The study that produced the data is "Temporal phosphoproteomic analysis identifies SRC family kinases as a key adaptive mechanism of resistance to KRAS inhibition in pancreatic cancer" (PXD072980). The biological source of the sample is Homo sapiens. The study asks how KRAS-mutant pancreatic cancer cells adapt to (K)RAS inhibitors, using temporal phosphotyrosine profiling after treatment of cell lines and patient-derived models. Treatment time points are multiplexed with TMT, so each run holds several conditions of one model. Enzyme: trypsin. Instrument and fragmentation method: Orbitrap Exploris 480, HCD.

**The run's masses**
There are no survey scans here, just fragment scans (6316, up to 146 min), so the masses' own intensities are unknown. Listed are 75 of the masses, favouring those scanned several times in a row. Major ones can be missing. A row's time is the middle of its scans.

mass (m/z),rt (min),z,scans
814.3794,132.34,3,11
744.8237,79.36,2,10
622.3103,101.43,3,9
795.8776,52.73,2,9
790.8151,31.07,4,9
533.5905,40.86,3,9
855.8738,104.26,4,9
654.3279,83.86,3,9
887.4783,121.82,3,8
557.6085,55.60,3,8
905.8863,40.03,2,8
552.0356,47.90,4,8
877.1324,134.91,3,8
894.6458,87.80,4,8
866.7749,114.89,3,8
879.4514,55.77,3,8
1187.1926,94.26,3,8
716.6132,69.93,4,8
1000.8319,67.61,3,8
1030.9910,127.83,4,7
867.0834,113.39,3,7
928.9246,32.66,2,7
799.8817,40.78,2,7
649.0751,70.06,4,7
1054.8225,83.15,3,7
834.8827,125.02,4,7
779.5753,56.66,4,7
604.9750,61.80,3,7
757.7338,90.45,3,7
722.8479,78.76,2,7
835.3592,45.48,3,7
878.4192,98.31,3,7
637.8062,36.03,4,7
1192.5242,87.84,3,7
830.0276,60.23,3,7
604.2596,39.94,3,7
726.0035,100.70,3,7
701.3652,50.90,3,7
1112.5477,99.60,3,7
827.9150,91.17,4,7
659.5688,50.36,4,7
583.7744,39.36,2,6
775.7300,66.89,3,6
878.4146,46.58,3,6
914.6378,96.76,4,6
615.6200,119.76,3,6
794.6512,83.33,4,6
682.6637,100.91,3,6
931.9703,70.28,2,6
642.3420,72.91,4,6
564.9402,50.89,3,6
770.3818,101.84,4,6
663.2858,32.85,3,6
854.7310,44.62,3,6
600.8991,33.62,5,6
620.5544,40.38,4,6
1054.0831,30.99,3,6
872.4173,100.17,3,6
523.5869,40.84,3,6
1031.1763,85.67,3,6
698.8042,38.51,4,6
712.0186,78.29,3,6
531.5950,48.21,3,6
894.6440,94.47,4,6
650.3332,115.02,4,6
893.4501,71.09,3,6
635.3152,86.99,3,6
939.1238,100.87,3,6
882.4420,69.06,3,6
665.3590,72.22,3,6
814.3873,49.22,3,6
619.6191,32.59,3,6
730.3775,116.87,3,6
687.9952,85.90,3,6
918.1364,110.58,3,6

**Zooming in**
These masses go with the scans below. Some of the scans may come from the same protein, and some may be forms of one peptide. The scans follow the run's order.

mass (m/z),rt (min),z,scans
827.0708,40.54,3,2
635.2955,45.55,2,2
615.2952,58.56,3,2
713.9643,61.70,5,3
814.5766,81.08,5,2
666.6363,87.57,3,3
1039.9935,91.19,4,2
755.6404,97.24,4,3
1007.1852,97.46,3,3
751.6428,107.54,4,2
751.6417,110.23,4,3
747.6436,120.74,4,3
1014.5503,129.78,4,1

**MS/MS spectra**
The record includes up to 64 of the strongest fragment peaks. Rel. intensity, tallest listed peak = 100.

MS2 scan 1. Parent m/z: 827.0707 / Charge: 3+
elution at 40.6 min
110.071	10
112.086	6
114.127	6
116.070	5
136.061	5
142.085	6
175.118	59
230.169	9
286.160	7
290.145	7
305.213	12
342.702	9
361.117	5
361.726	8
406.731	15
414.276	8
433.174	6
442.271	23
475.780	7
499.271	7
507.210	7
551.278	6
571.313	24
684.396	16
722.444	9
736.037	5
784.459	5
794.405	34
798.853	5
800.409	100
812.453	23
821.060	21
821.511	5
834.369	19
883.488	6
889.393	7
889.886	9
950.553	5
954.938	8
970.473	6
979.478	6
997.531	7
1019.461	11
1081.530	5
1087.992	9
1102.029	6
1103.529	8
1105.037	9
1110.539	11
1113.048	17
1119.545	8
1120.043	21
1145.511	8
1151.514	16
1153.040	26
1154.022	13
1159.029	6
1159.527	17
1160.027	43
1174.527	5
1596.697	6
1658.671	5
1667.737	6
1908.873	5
Peak labels: 175.12: y1, 290.15: y2, 722.44: y3, 361.73: y3++, 821.51: y4, 950.55: y5, 475.78: y5++, 1596.70: y9, 798.85: y9++, 1667.74: y10, 834.37: y10++, 1908.87: y12, 954.94: y12++, 1019.46: y13++, 442.27: b1, 571.31: b2, 286.16: b2++, 684.40: b3, 342.70: b3++, 812.45: b4, 406.73: b4++, 883.49: b5, 997.53: b6, 499.27: b6++, 1658.67: b10, 1153.04: b13++, 889.39: y11-H2O++, 889.89: y11-NH3++, 414.28: a1, 784.46: a4, 794.41: parent-H3PO4+++, 821.06: parent-H2O+++, 110.07: imm H, 112.09: imm R-NH3, 305.21: tag ion
Putative peptide: (tmtpro)-HELQANC(cam)Y(ph)EEVK(tmtpro)DR
Match confidence: near certain, 99%
Other candidates: none close
From: Cofilin-1 (CFL1, P23528)

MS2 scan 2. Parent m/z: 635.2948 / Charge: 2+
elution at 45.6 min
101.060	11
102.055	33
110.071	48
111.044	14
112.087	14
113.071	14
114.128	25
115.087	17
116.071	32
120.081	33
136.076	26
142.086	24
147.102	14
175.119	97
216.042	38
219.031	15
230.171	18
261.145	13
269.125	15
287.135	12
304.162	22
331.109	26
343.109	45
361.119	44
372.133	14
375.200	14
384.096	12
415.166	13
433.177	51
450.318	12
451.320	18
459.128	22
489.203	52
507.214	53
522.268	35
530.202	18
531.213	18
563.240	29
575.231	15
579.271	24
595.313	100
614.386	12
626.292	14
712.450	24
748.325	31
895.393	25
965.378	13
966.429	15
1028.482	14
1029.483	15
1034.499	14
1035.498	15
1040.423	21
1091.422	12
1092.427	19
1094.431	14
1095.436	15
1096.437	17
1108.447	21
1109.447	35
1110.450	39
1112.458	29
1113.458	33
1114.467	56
Peak labels: 175.12: y1, 304.16: y2, 375.20: y3, 522.27: y4, 748.33: b3, 895.39: b4, 966.43: b5, 287.14: y2-NH3, 626.29: parent-H2O++, 102.06: imm E, 112.09: imm R-NH3, 120.08: imm F, 136.08: imm Y, 216.04: imm Y(ph)
Putative peptide: (tmtpro)-AY(ph)EFAER
Match confidence: near certain, 99%
Other candidates: none close
From: Clathrin heavy chain 1 (CLTC, Q00610) (or a close relative)

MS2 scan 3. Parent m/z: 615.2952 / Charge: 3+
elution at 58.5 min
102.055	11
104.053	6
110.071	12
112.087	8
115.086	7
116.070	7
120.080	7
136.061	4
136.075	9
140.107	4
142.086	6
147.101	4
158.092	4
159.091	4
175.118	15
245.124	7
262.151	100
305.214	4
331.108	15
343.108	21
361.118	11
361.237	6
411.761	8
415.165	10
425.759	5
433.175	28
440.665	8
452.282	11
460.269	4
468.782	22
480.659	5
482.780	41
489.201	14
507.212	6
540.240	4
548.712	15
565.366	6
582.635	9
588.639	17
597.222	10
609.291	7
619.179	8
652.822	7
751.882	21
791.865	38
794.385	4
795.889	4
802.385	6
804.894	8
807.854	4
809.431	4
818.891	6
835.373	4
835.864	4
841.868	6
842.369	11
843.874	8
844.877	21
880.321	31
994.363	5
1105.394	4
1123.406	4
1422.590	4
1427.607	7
Peak labels: 175.12: y1, 262.15: y2, 540.24: y4, 880.32: y6, 440.67: y6++, 994.36: y7, 1123.41: y8, 452.28: b1, 565.37: b2, 361.24: b3++, 425.76: b4++, 482.78: b5++, 652.82: b7++, 791.87: b9++, 158.09: y1-NH3, 245.12: y2-NH3, 1105.39: y8-H2O, 582.64: parent-H3PO4+++, 609.29: parent-H2O+++, 619.18: internal PY(ph)YD, 102.06: imm E, 112.09: imm R-NH3, 120.08: imm F, 136.08: imm Y, 305.21: tag ion
Putative peptide: (tmtpro)-FLRENPY(ph)YDSR
Match confidence: near certain, 98%
Other candidates: none close
From: Clathrin heavy chain 1 (CLTC, Q00610)

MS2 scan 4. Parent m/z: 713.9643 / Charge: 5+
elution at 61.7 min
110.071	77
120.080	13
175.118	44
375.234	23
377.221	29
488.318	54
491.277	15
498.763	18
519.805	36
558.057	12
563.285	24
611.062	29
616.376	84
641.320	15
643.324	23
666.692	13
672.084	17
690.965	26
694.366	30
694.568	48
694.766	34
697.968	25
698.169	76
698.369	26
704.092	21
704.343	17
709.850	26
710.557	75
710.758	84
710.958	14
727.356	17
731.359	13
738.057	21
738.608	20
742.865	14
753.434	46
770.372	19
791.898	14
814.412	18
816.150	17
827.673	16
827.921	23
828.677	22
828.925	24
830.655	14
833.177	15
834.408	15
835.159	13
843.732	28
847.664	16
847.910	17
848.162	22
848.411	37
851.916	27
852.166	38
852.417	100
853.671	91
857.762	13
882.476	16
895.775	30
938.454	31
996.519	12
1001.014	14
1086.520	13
Peak labels: 175.12: y1, 375.23: y3, 488.32: y4, 616.38: y5, 753.43: y6, 377.22: y6++, 882.48: y7, 996.52: y8, 498.76: y8++, 563.29: y9++, 1001.01: y14++, 491.28: b2, 519.81: b4++, 641.32: b5++, 709.85: b6++, 666.69: b8+++, 738.06: b10+++, 814.41: b12+++, 938.45: b15+++, 694.37: parent-H3PO4^5, 710.56: parent-NH3^5, 110.07: imm H, 120.08: imm F, 694.57: parent-H3PO4^5 13C, 694.77: parent-H3PO4^5 13C2, 710.76: parent-NH3^5 13C, 710.96: parent-NH3^5 13C2
Putative peptide: (tmtpro)-ADK(tmtpro)DY(ph)HFK(tmtpro)VDNDENEHQLSLR
Match confidence: near certain, 99%
Other candidates: none close
From: Nucleophosmin (NPM1, P06748)

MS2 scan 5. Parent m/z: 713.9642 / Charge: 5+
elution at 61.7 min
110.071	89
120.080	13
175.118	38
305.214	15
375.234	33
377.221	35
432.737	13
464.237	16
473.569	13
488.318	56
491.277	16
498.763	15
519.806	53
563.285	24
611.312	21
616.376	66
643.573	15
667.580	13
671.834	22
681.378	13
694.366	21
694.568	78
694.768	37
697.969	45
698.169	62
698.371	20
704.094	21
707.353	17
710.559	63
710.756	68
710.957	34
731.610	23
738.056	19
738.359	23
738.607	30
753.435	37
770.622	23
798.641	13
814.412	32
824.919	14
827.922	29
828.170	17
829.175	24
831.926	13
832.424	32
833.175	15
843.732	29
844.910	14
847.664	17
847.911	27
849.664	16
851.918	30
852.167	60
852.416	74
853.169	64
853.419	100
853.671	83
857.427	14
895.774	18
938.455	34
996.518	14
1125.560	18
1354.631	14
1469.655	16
The same precursor as scan 4 and at about the same time. Shared peaks include that scan's y3, y4, y5, y6, y6++, y8, y8++ and y9++.
Peak labels: 175.12: y1, 375.23: y3, 488.32: y4, 616.38: y5, 753.44: y6, 377.22: y6++, 996.52: y8, 498.76: y8++, 1125.56: y9, 563.29: y9++, 1354.63: y11, 1469.66: y12, 491.28: b2, 519.81: b4++, 473.57: b6+++, 738.06: b10+++, 814.41: b12+++, 857.43: b13+++, 938.46: b15+++, 432.74: y7-H2O++, 694.37: parent-H3PO4^5, 710.56: parent-NH3^5, 110.07: imm H, 120.08: imm F, 305.21: tag ion, 694.57: parent-H3PO4^5 13C, 694.77: parent-H3PO4^5 13C2, 710.76: parent-NH3^5 13C, 710.96: parent-NH3^5 13C2
Putative peptide: (tmtpro)-ADK(tmtpro)DY(ph)HFK(tmtpro)VDNDENEHQLSLR
Match confidence: near certain, 99%
Other candidates: none close
From: Nucleophosmin (NPM1, P06748)

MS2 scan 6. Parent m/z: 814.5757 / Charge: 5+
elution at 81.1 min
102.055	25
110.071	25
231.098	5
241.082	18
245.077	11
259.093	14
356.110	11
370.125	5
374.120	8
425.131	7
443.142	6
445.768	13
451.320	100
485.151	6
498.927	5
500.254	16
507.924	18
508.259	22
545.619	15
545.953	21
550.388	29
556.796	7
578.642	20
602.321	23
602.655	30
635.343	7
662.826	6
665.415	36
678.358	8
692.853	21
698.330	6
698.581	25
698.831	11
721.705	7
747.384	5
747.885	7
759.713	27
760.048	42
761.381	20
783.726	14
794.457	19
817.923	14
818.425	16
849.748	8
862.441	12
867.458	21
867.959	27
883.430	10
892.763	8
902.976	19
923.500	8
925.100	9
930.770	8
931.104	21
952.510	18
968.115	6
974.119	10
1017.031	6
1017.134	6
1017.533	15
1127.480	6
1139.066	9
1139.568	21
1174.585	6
Peak labels: 451.32: y1, 550.39: y2, 665.42: y3, 794.46: y4, 923.50: y5, 862.44: b6, 500.25: b7++, 556.80: b8++, 692.85: b11++, 761.38: b12++, 507.92: b12+++, 817.92: b13++, 545.62: b13+++, 867.46: b14++, 578.64: b14+++, 902.98: b15++, 602.32: b15+++, 952.51: b16++, 635.34: b16+++, 1017.03: b17++, 678.36: b17+++, 1139.07: b19++, 759.71: b19+++, 1174.59: b20++, 231.10: internal EE-CO, 241.08: internal EE-H2O, 245.08: internal ED, 259.09: internal EE, 356.11: internal EED-H2O, 374.12: internal EED, 102.06: imm E, 110.07: imm H, 508.26: b12+++ 13C, 545.95: b13+++ 13C, 602.66: b15+++ 13C, 760.05: b19+++ 13C, 818.43: b13++ 13C, 867.96: b14++ 13C, 1139.57: b19++ 13C
Putative peptide: (tmtpro)-C(cam)GSGPVHISGQHLVAVEEDAES(ph)EDEEEEDVK(tmtpro)
Match confidence: near certain, 99%
Other candidates: none close
From: Nucleophosmin (NPM1, P06748)

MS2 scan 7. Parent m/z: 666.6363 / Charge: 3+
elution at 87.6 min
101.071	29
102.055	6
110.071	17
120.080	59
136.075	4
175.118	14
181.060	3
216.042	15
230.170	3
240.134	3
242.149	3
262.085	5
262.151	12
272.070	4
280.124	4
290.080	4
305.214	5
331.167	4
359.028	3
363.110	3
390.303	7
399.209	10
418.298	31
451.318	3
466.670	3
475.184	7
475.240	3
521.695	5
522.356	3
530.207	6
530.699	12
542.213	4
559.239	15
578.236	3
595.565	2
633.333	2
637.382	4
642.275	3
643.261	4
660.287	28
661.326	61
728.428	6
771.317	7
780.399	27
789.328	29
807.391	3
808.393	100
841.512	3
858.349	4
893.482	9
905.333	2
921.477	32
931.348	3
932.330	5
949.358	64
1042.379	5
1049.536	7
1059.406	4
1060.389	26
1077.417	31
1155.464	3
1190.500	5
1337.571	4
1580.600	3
Peak labels: 175.12: y1, 262.15: y2, 399.21: y3, 559.24: y4, 280.12: y4++, 660.29: y5, 789.33: y6, 949.36: y7, 475.18: y7++, 1077.42: y8, 1190.50: y9, 1337.57: y10, 1580.60: y11, 418.30: b1, 661.33: b2, 808.39: b3, 921.48: b4, 1049.54: b5, 542.21: y4-NH3, 642.28: y5-H2O, 643.26: y5-NH3, 771.32: y6-H2O, 931.35: y7-H2O, 932.33: y7-NH3, 466.67: y7-NH3++, 1059.41: y8-H2O, 1060.39: y8-NH3, 530.21: y8-H2O++, 530.70: y8-NH3++, 390.30: a1, 633.33: a2, 780.40: a3, 893.48: a4, 242.15: internal LQ, 262.09: internal TC(cam), 272.07: internal C(cam)E-H2O, 290.08: internal C(cam)E, 101.07: imm Q, 102.06: imm E, 110.07: imm H, 120.08: imm F, 136.08: imm Y, 216.04: imm Y(ph), 305.21: tag ion
Putative peptide: (tmtpro)-LY(ph)FLQC(cam)ETC(cam)HSR
Match confidence: near certain, 99%
Other candidates: none close
From: Eukaryotic translation initiation factor 2 subunit 2 (EIF2S2, P20042)

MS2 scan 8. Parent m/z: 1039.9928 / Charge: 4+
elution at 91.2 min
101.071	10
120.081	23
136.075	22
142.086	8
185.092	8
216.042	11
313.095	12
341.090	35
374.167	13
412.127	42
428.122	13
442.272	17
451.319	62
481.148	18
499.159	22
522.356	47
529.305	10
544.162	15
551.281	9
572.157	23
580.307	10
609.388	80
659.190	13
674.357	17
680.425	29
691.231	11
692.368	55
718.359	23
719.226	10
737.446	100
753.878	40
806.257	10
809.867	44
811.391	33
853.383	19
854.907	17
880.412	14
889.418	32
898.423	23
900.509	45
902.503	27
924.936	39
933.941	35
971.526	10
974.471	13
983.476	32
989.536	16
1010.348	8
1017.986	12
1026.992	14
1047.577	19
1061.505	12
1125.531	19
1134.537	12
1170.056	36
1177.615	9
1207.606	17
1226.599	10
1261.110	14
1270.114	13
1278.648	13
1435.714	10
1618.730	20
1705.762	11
Peak labels: 451.32: y1, 522.36: y2, 609.39: y3, 680.43: y4, 737.45: y5, 900.51: y6, 1047.58: y7, 1207.61: y8, 1278.65: y9, 1618.73: y11, 809.87: y11++, 1705.76: y12, 853.38: y12++, 442.27: b1, 529.31: b2, 692.37: b3, 902.50: b5, 989.54: b6, 1177.62: b8, 1435.71: b11, 718.36: b11++, 753.88: b12++, 811.39: b13++, 854.91: b14++, 898.42: b15++, 933.94: b16++, 983.48: b17++, 1026.99: b18++, 1134.54: b20++, 1170.06: b21++, 1226.60: b22++, 1270.11: b23++, 674.36: b3-H2O, 971.53: b6-H2O, 580.31: b8-H2O++, 889.42: b15-H2O++, 924.94: b16-H2O++, 974.47: b17-H2O++, 1017.99: b18-H2O++, 1061.51: b19-H2O++, 1125.53: b20-H2O++, 1261.11: b23-H2O++, 185.09: internal SP, 313.10: internal PY(ph)-CO, 341.09: internal PY(ph), 374.17: internal SSQA, 412.13: internal PY(ph)A, 428.12: internal SPY(ph), 499.16: internal SPY(ph)A, 572.16: internal PY(ph)AC(cam), 719.23: internal PY(ph)AC(cam)F, 101.07: imm Q, 120.08: imm F, 136.08: imm Y, 216.04: imm Y(ph)
Putative peptide: (tmtpro)-HSYPLSSTSGNADSSAVSSQAISPY(ph)AC(cam)FYGASAK(tmtpro)
Match confidence: near certain, 99%
Other candidates: none close
From: Arf-GAP with Rho-GAP domain, ANK repeat and PH domain-containing protein 2 (ARAP2, Q8WZ64)

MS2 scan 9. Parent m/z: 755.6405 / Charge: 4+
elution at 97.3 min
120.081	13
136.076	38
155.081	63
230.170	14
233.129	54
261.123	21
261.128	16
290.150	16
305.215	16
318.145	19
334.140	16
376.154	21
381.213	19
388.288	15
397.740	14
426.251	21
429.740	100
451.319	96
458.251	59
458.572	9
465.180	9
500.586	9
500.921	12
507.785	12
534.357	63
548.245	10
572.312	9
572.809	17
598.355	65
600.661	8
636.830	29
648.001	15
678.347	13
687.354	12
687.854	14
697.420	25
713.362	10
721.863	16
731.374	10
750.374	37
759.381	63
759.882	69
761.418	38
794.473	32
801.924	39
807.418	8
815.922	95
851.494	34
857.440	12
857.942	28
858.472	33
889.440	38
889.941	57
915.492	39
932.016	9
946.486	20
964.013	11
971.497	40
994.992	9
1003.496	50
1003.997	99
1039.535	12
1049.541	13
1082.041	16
Peak labels: 451.32: y1, 598.36: y2, 761.42: y3, 381.21: y3++, 858.47: y4, 429.74: y4++, 915.49: y5, 458.25: y5++, 507.79: y6++, 548.25: b1, 572.31: b3++, 636.83: b4++, 687.35: b5++, 759.38: b7++, 815.92: b8++, 889.44: b9++, 1003.50: b11++, 534.36: y2-CH4SO, 697.42: y3-CH4SO, 794.47: y4-CH4SO, 397.74: y4-CH4SO++, 851.49: y5-CH4SO, 426.25: y5-CH4SO++, 678.35: b5-H2O++, 721.86: b6-H2O++, 750.37: b7-H2O++, 155.08: internal GP, 233.13: internal PY-CO, 261.12: internal PY, 261.13: internal LM(ox), 318.15: internal GPY, 376.15: internal M(ox)LD, 465.18: internal GPYM(ox), 136.08: imm Y, 305.22: tag ion, 687.85: b5++ 13C, 759.88: b7++ 13C, 889.94: b9++ 13C, 1004.00: b11++ 13C
Putative peptide: (tmtpro)-Y(ph)YK(tmtpro)ETSGLM(ox)LDVGPYM(ox)K(tmtpro)
Match confidence: very likely, 90%
Other candidates: (tmtpro)-YY(ph)K(tmtpro)ETSGLM(ox)LDVGPYM(ox)K(tmtpro) (long shot, 10%)
From: Phospholysine phosphohistidine inorganic pyrophosphate phosphatase (LHPP, Q9H008)

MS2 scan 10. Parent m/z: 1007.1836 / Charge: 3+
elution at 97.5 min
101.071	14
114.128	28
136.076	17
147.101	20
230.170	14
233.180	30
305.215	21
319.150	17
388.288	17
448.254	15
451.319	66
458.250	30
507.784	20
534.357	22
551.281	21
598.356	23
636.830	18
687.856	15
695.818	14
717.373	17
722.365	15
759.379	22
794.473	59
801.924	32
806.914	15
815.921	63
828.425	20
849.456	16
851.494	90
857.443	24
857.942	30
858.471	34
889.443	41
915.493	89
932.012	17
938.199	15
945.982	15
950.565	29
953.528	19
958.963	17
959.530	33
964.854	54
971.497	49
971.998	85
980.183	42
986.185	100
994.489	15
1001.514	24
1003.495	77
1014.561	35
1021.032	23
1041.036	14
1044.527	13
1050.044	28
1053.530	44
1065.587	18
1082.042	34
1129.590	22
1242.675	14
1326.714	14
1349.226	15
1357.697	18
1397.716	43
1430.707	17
The same neutral mass as scan 9, in a different charge state and at about the same time. A modification may sit on another residue here, which would move the fragments between the two sites. The peaks in common include that scan's b9++, b11++, y1, y2, y4, y5, y5++ and y6++.
Peak labels: 451.32: y1, 598.36: y2, 858.47: y4, 915.49: y5, 458.25: y5++, 1014.56: y6, 507.78: y6++, 1129.59: y7, 1242.68: y8, 636.83: b4++, 759.38: b7++, 815.92: b8++, 889.44: b9++, 945.98: b10++, 1003.50: b11++, 534.36: y2-CH4SO, 794.47: y4-CH4SO, 851.49: y5-CH4SO, 950.57: y6-CH4SO, 1065.59: y7-CH4SO, 806.91: b8-H2O++, 994.49: b11-H2O++, 1001.51: parent-NH3+++, 136.08: imm Y, 305.22: tag ion
Putative peptide: (tmtpro)-YY(ph)K(tmtpro)ETSGLM(ox)LDVGPYM(ox)K(tmtpro)
Match confidence: very likely, 85%
Other candidates: (tmtpro)-Y(ph)YK(tmtpro)ETSGLM(ox)LDVGPYM(ox)K(tmtpro) (long shot, 15%)
From: Phospholysine phosphohistidine inorganic pyrophosphate phosphatase (LHPP, Q9H008)

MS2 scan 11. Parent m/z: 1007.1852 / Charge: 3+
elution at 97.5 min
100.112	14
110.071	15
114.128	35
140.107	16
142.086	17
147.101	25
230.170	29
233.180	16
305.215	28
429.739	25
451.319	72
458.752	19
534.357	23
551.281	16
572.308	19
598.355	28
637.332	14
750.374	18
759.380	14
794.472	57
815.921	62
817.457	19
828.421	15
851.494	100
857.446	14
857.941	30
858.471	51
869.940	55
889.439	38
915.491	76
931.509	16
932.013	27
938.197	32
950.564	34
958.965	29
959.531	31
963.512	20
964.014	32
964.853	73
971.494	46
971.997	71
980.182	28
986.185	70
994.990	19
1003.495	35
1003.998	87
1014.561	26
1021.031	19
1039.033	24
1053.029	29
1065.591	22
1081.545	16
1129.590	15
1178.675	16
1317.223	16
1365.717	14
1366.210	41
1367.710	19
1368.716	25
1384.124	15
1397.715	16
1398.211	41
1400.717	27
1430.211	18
Same neutral mass as scan 9, in a different charge state and at about the same time. A modification may sit on another residue here, which would move the fragments between the two sites. Recurring here: that scan's b8++, b9++, b11++, y1, y2, y4, y4++ and y5.
Peak labels: 451.32: y1, 598.36: y2, 858.47: y4, 429.74: y4++, 915.49: y5, 1014.56: y6, 1129.59: y7, 572.31: b3++, 759.38: b7++, 815.92: b8++, 889.44: b9++, 1003.50: b11++, 1053.03: b12++, 1081.55: b13++, 534.36: y2-CH4SO, 794.47: y4-CH4SO, 851.49: y5-CH4SO, 950.56: y6-CH4SO, 1065.59: y7-CH4SO, 1178.68: y8-CH4SO, 750.37: b7-H2O++, 994.99: b11-NH3++, 305.22: tag ion
Putative peptide: (tmtpro)-YY(ph)K(tmtpro)ETSGLM(ox)LDVGPYM(ox)K(tmtpro)
Match confidence: likely, 70%
Other candidates: (tmtpro)-Y(ph)YK(tmtpro)ETSGLM(ox)LDVGPYM(ox)K(tmtpro) (long shot, 30%)
From: Phospholysine phosphohistidine inorganic pyrophosphate phosphatase (LHPP, Q9H008)

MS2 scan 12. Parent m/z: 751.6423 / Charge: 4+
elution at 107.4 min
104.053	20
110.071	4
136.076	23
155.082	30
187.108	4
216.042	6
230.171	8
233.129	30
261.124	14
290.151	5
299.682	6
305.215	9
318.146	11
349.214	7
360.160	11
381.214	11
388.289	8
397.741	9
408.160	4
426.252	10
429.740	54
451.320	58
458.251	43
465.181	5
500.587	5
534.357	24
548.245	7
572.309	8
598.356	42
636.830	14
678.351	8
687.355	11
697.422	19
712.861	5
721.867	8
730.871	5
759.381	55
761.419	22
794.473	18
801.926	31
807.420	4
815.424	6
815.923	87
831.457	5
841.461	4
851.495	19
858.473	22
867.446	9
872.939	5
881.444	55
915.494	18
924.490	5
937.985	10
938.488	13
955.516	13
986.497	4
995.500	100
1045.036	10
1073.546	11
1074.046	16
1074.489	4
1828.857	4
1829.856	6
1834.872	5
Relative to scan 10, the neutral mass is about 15.99 Da lighter. Recurring here: scan 10's b4++, b7++, b8++, y1, y2, y4, y5 and y5++. Shifted by that mass, divided by the ion's charge: scan 10's b9++ to 881.44, b10++ to 937.99, b11++ to 995.50.
Peak labels: 451.32: y1, 598.36: y2, 299.68: y2++, 761.42: y3, 381.21: y3++, 858.47: y4, 429.74: y4++, 915.49: y5, 458.25: y5++, 548.25: b1, 572.31: b3++, 636.83: b4++, 687.36: b5++, 730.87: b6++, 759.38: b7++, 815.92: b8++, 881.44: b9++, 937.99: b10++, 995.50: b11++, 1045.04: b12++, 1073.55: b13++, 534.36: y2-CH4SO, 697.42: y3-CH4SO, 349.21: y3-CH4SO++, 794.47: y4-CH4SO, 397.74: y4-CH4SO++, 851.50: y5-CH4SO, 426.25: y5-CH4SO++, 678.35: b5-H2O++, 721.87: b6-H2O++, 986.50: b11-H2O++, 155.08: internal GP, 233.13: internal PY-CO, 261.12: internal PY, 318.15: internal GPY, 360.16: internal MLD, 408.16: internal PYM(ox), 465.18: internal GPYM(ox), 104.05: imm M, 136.08: imm Y, 216.04: imm Y(ph), 305.22: tag ion, 938.49: b10++ 13C, 1074.05: b13++ 13C
Putative peptide: (tmtpro)-Y(ph)YK(tmtpro)ETSGLMLDVGPYM(ox)K(tmtpro)
Match confidence: near certain, 98%
Other candidates: none close
From: Phospholysine phosphohistidine inorganic pyrophosphate phosphatase (LHPP, Q9H008)

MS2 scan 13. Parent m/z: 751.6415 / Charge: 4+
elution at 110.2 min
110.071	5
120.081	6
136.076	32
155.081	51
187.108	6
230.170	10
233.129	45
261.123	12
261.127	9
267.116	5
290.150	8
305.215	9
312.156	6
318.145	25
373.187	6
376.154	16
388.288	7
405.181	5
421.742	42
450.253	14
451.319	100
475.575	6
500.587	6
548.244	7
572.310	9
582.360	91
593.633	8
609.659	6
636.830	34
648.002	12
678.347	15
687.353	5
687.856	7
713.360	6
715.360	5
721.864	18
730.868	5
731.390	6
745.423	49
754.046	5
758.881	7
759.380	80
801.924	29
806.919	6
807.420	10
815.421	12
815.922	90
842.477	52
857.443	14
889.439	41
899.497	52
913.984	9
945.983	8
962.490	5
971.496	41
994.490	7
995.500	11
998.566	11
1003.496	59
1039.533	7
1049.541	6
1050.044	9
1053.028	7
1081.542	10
Same precursor as scan 12, but 3 min later. A modification may sit on another residue here, which would move the fragments between the two sites. The peaks in common include that scan's b1, b3++, b4++, b5++, b6++, b7++, b8++ and y1.
Peak labels: 451.32: y1, 582.36: y2, 745.42: y3, 842.48: y4, 421.74: y4++, 899.50: y5, 450.25: y5++, 998.57: y6, 548.24: b1, 572.31: b3++, 636.83: b4++, 687.35: b5++, 730.87: b6++, 759.38: b7++, 815.92: b8++, 889.44: b9++, 945.98: b10++, 1003.50: b11++, 1053.03: b12++, 1081.54: b13++, 857.44: y13-H2O++, 678.35: b5-H2O++, 721.86: b6-H2O++, 806.92: b8-H2O++, 994.49: b11-H2O++, 155.08: internal GP, 233.13: internal PY-CO, 261.12: internal PY, 261.13: internal LM(ox), 318.15: internal GPY, 376.15: internal M(ox)LD, 405.18: internal SGLM(ox), 136.08: imm Y, 305.22: tag ion, 687.86: b5++ 13C, 807.42: b8-H2O++ 13C
Putative peptide: (tmtpro)-Y(ph)YK(tmtpro)ETSGLM(ox)LDVGPYMK(tmtpro)
Match confidence: very likely, 90%
Other candidates: (tmtpro)-YY(ph)K(tmtpro)ETSGLM(ox)LDVGPYMK(tmtpro) (long shot, 5%)
From: Phospholysine phosphohistidine inorganic pyrophosphate phosphatase (LHPP, Q9H008)

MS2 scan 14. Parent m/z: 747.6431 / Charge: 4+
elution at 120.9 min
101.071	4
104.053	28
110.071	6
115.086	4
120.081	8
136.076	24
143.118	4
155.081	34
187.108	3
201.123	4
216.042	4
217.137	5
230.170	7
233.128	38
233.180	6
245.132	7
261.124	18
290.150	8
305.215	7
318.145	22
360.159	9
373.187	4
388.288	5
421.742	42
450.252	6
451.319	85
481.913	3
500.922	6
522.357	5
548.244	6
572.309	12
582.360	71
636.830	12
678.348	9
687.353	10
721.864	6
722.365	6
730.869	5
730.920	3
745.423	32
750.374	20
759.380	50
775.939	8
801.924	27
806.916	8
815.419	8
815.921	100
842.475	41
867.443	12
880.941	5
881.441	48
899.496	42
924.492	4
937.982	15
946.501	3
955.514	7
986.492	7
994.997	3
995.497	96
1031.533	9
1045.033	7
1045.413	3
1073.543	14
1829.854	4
Relative to scan 13, this peptide measures about 15.99 Da lighter. Recurring here: that scan's b8++, y1, y2, y3, y4, y4++, y5 and y5++. Shifted by that mass, divided by the ion's charge: scan 13's b9++ to 881.44, b10++ to 937.98, b11++ to 995.50, b12++ to 1045.03, b13++ to 1073.54.
Peak labels: 451.32: y1, 582.36: y2, 745.42: y3, 842.48: y4, 421.74: y4++, 899.50: y5, 450.25: y5++, 548.24: b1, 572.31: b3++, 636.83: b4++, 687.35: b5++, 730.87: b6++, 759.38: b7++, 815.92: b8++, 881.44: b9++, 937.98: b10++, 995.50: b11++, 1045.03: b12++, 1073.54: b13++, 678.35: b5-H2O++, 721.86: b6-H2O++, 750.37: b7-H2O++, 806.92: b8-H2O++, 986.49: b11-H2O++, 155.08: internal GP, 217.14: internal LM-CO, 233.13: internal PY-CO, 245.13: internal LM, 261.12: internal PY, 318.15: internal GPY, 360.16: internal MLD, 104.05: imm M, 136.08: imm Y, 216.04: imm Y(ph), 305.22: tag ion, 722.37: b6-H2O++ 13C
Putative peptide: (tmtpro)-Y(ph)YK(tmtpro)ETSGLMLDVGPYMK(tmtpro)
Match confidence: very likely, 95%
Other candidates: none close
From: Phospholysine phosphohistidine inorganic pyrophosphate phosphatase (LHPP, Q9H008)

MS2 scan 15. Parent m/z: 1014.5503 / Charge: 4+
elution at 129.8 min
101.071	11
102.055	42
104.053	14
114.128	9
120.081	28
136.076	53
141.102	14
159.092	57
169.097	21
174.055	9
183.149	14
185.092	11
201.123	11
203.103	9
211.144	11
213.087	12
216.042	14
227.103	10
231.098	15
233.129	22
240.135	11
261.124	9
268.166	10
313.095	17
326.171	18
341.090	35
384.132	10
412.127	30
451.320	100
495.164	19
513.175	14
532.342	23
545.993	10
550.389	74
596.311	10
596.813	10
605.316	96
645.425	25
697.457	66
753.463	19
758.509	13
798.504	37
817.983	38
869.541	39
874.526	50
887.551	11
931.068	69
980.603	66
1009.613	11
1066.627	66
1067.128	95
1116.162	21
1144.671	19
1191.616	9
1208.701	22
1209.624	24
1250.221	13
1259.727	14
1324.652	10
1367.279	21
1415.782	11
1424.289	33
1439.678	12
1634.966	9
Peak labels: 451.32: y1, 550.39: y2, 697.46: y3, 798.50: y4, 869.54: y5, 1209.62: y7, 605.32: y7++, 1324.65: y8, 1439.68: y9, 532.34: b2, 645.43: b3, 758.51: b4, 887.55: b5, 753.46: b8++, 1634.97: b9, 817.98: b9++, 874.53: b10++, 931.07: b11++, 980.60: b12++, 1066.63: b14++, 1116.16: b15++, 1144.67: b16++, 1208.70: b17++, 1191.62: y7-H2O, 596.31: y7-H2O++, 1250.22: b18-H2O++, 185.09: internal DP-CO, 201.12: internal TV, 213.09: internal DP, 313.10: internal PY(ph)-CO, 341.09: internal PY(ph), 412.13: internal PY(ph)A, 513.18: internal PY(ph)AT, 101.07: imm Q, 102.06: imm E, 120.08: imm F, 136.08: imm Y, 216.04: imm Y(ph), 596.81: y7-H2O++ 13C, 1067.13: b14++ 13C
Putative peptide: (tmtpro)-NIILEEGK(tmtpro)EILVGDVGQTVDDPY(ph)ATFVK(tmtpro)
Match confidence: near certain, 99%
Other candidates: none close
From: Cofilin-1 (CFL1, P23528)

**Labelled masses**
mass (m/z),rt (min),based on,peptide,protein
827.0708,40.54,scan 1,(tmtpro)-HELQANC(cam)Y(ph)EEVK(tmtpro)DR,CFL1
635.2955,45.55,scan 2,(tmtpro)-AY(ph)EFAER,CLTC (or a close relative)
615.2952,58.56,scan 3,(tmtpro)-FLRENPY(ph)YDSR,CLTC
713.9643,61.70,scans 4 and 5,(tmtpro)-ADK(tmtpro)DY(ph)HFK(tmtpro)VDNDENEHQLSLR,NPM1
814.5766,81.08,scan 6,(tmtpro)-C(cam)GSGPVHISGQHLVAVEEDAES(ph)EDEEEEDVK(tmtpro),NPM1
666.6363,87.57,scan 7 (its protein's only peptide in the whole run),(tmtpro)-LY(ph)FLQC(cam)ETC(cam)HSR,EIF2S2 (rests on one peptide)
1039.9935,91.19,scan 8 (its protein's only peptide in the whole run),(tmtpro)-HSYPLSSTSGNADSSAVSSQAISPY(ph)AC(cam)FYGASAK(tmtpro),ARAP2 (rests on one peptide)
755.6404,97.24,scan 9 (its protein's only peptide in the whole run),(tmtpro)-Y(ph)YK(tmtpro)ETSGLM(ox)LDVGPYM(ox)K(tmtpro) (site uncertain),LHPP (rests on one peptide)
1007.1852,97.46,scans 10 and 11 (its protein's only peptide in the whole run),(tmtpro)-YY(ph)K(tmtpro)ETSGLM(ox)LDVGPYM(ox)K(tmtpro) (site uncertain),LHPP (rests on one peptide)
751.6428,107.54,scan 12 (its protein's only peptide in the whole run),(tmtpro)-Y(ph)YK(tmtpro)ETSGLMLDVGPYM(ox)K(tmtpro),LHPP (rests on one peptide)
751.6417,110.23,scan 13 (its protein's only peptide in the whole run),(tmtpro)-Y(ph)YK(tmtpro)ETSGLM(ox)LDVGPYMK(tmtpro) (site uncertain),LHPP (rests on one peptide)
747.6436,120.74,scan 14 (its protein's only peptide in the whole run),(tmtpro)-Y(ph)YK(tmtpro)ETSGLMLDVGPYMK(tmtpro),LHPP (rests on one peptide)
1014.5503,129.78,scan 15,(tmtpro)-NIILEEGK(tmtpro)EILVGDVGQTVDDPY(ph)ATFVK(tmtpro),CFL1

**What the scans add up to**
- Scans 1 and 15: 2 peptides of Cofilin-1 (CFL1, P23528). These scans cover residues 46-73 and 133-146 of its 166 residues.
- Scans 2 and 3: 2 peptides of Clathrin heavy chain 1 (CLTC, Q00610). These scans cover residues 893-903 and 1095-1101 of its 1675 residues. 1 of the peptides could also come from a close relative.
- Scans 4, 5 and 6: 2 peptides of Nucleophosmin (NPM1, P06748). These scans cover residues 25-45 and 104-134 of its 294 residues.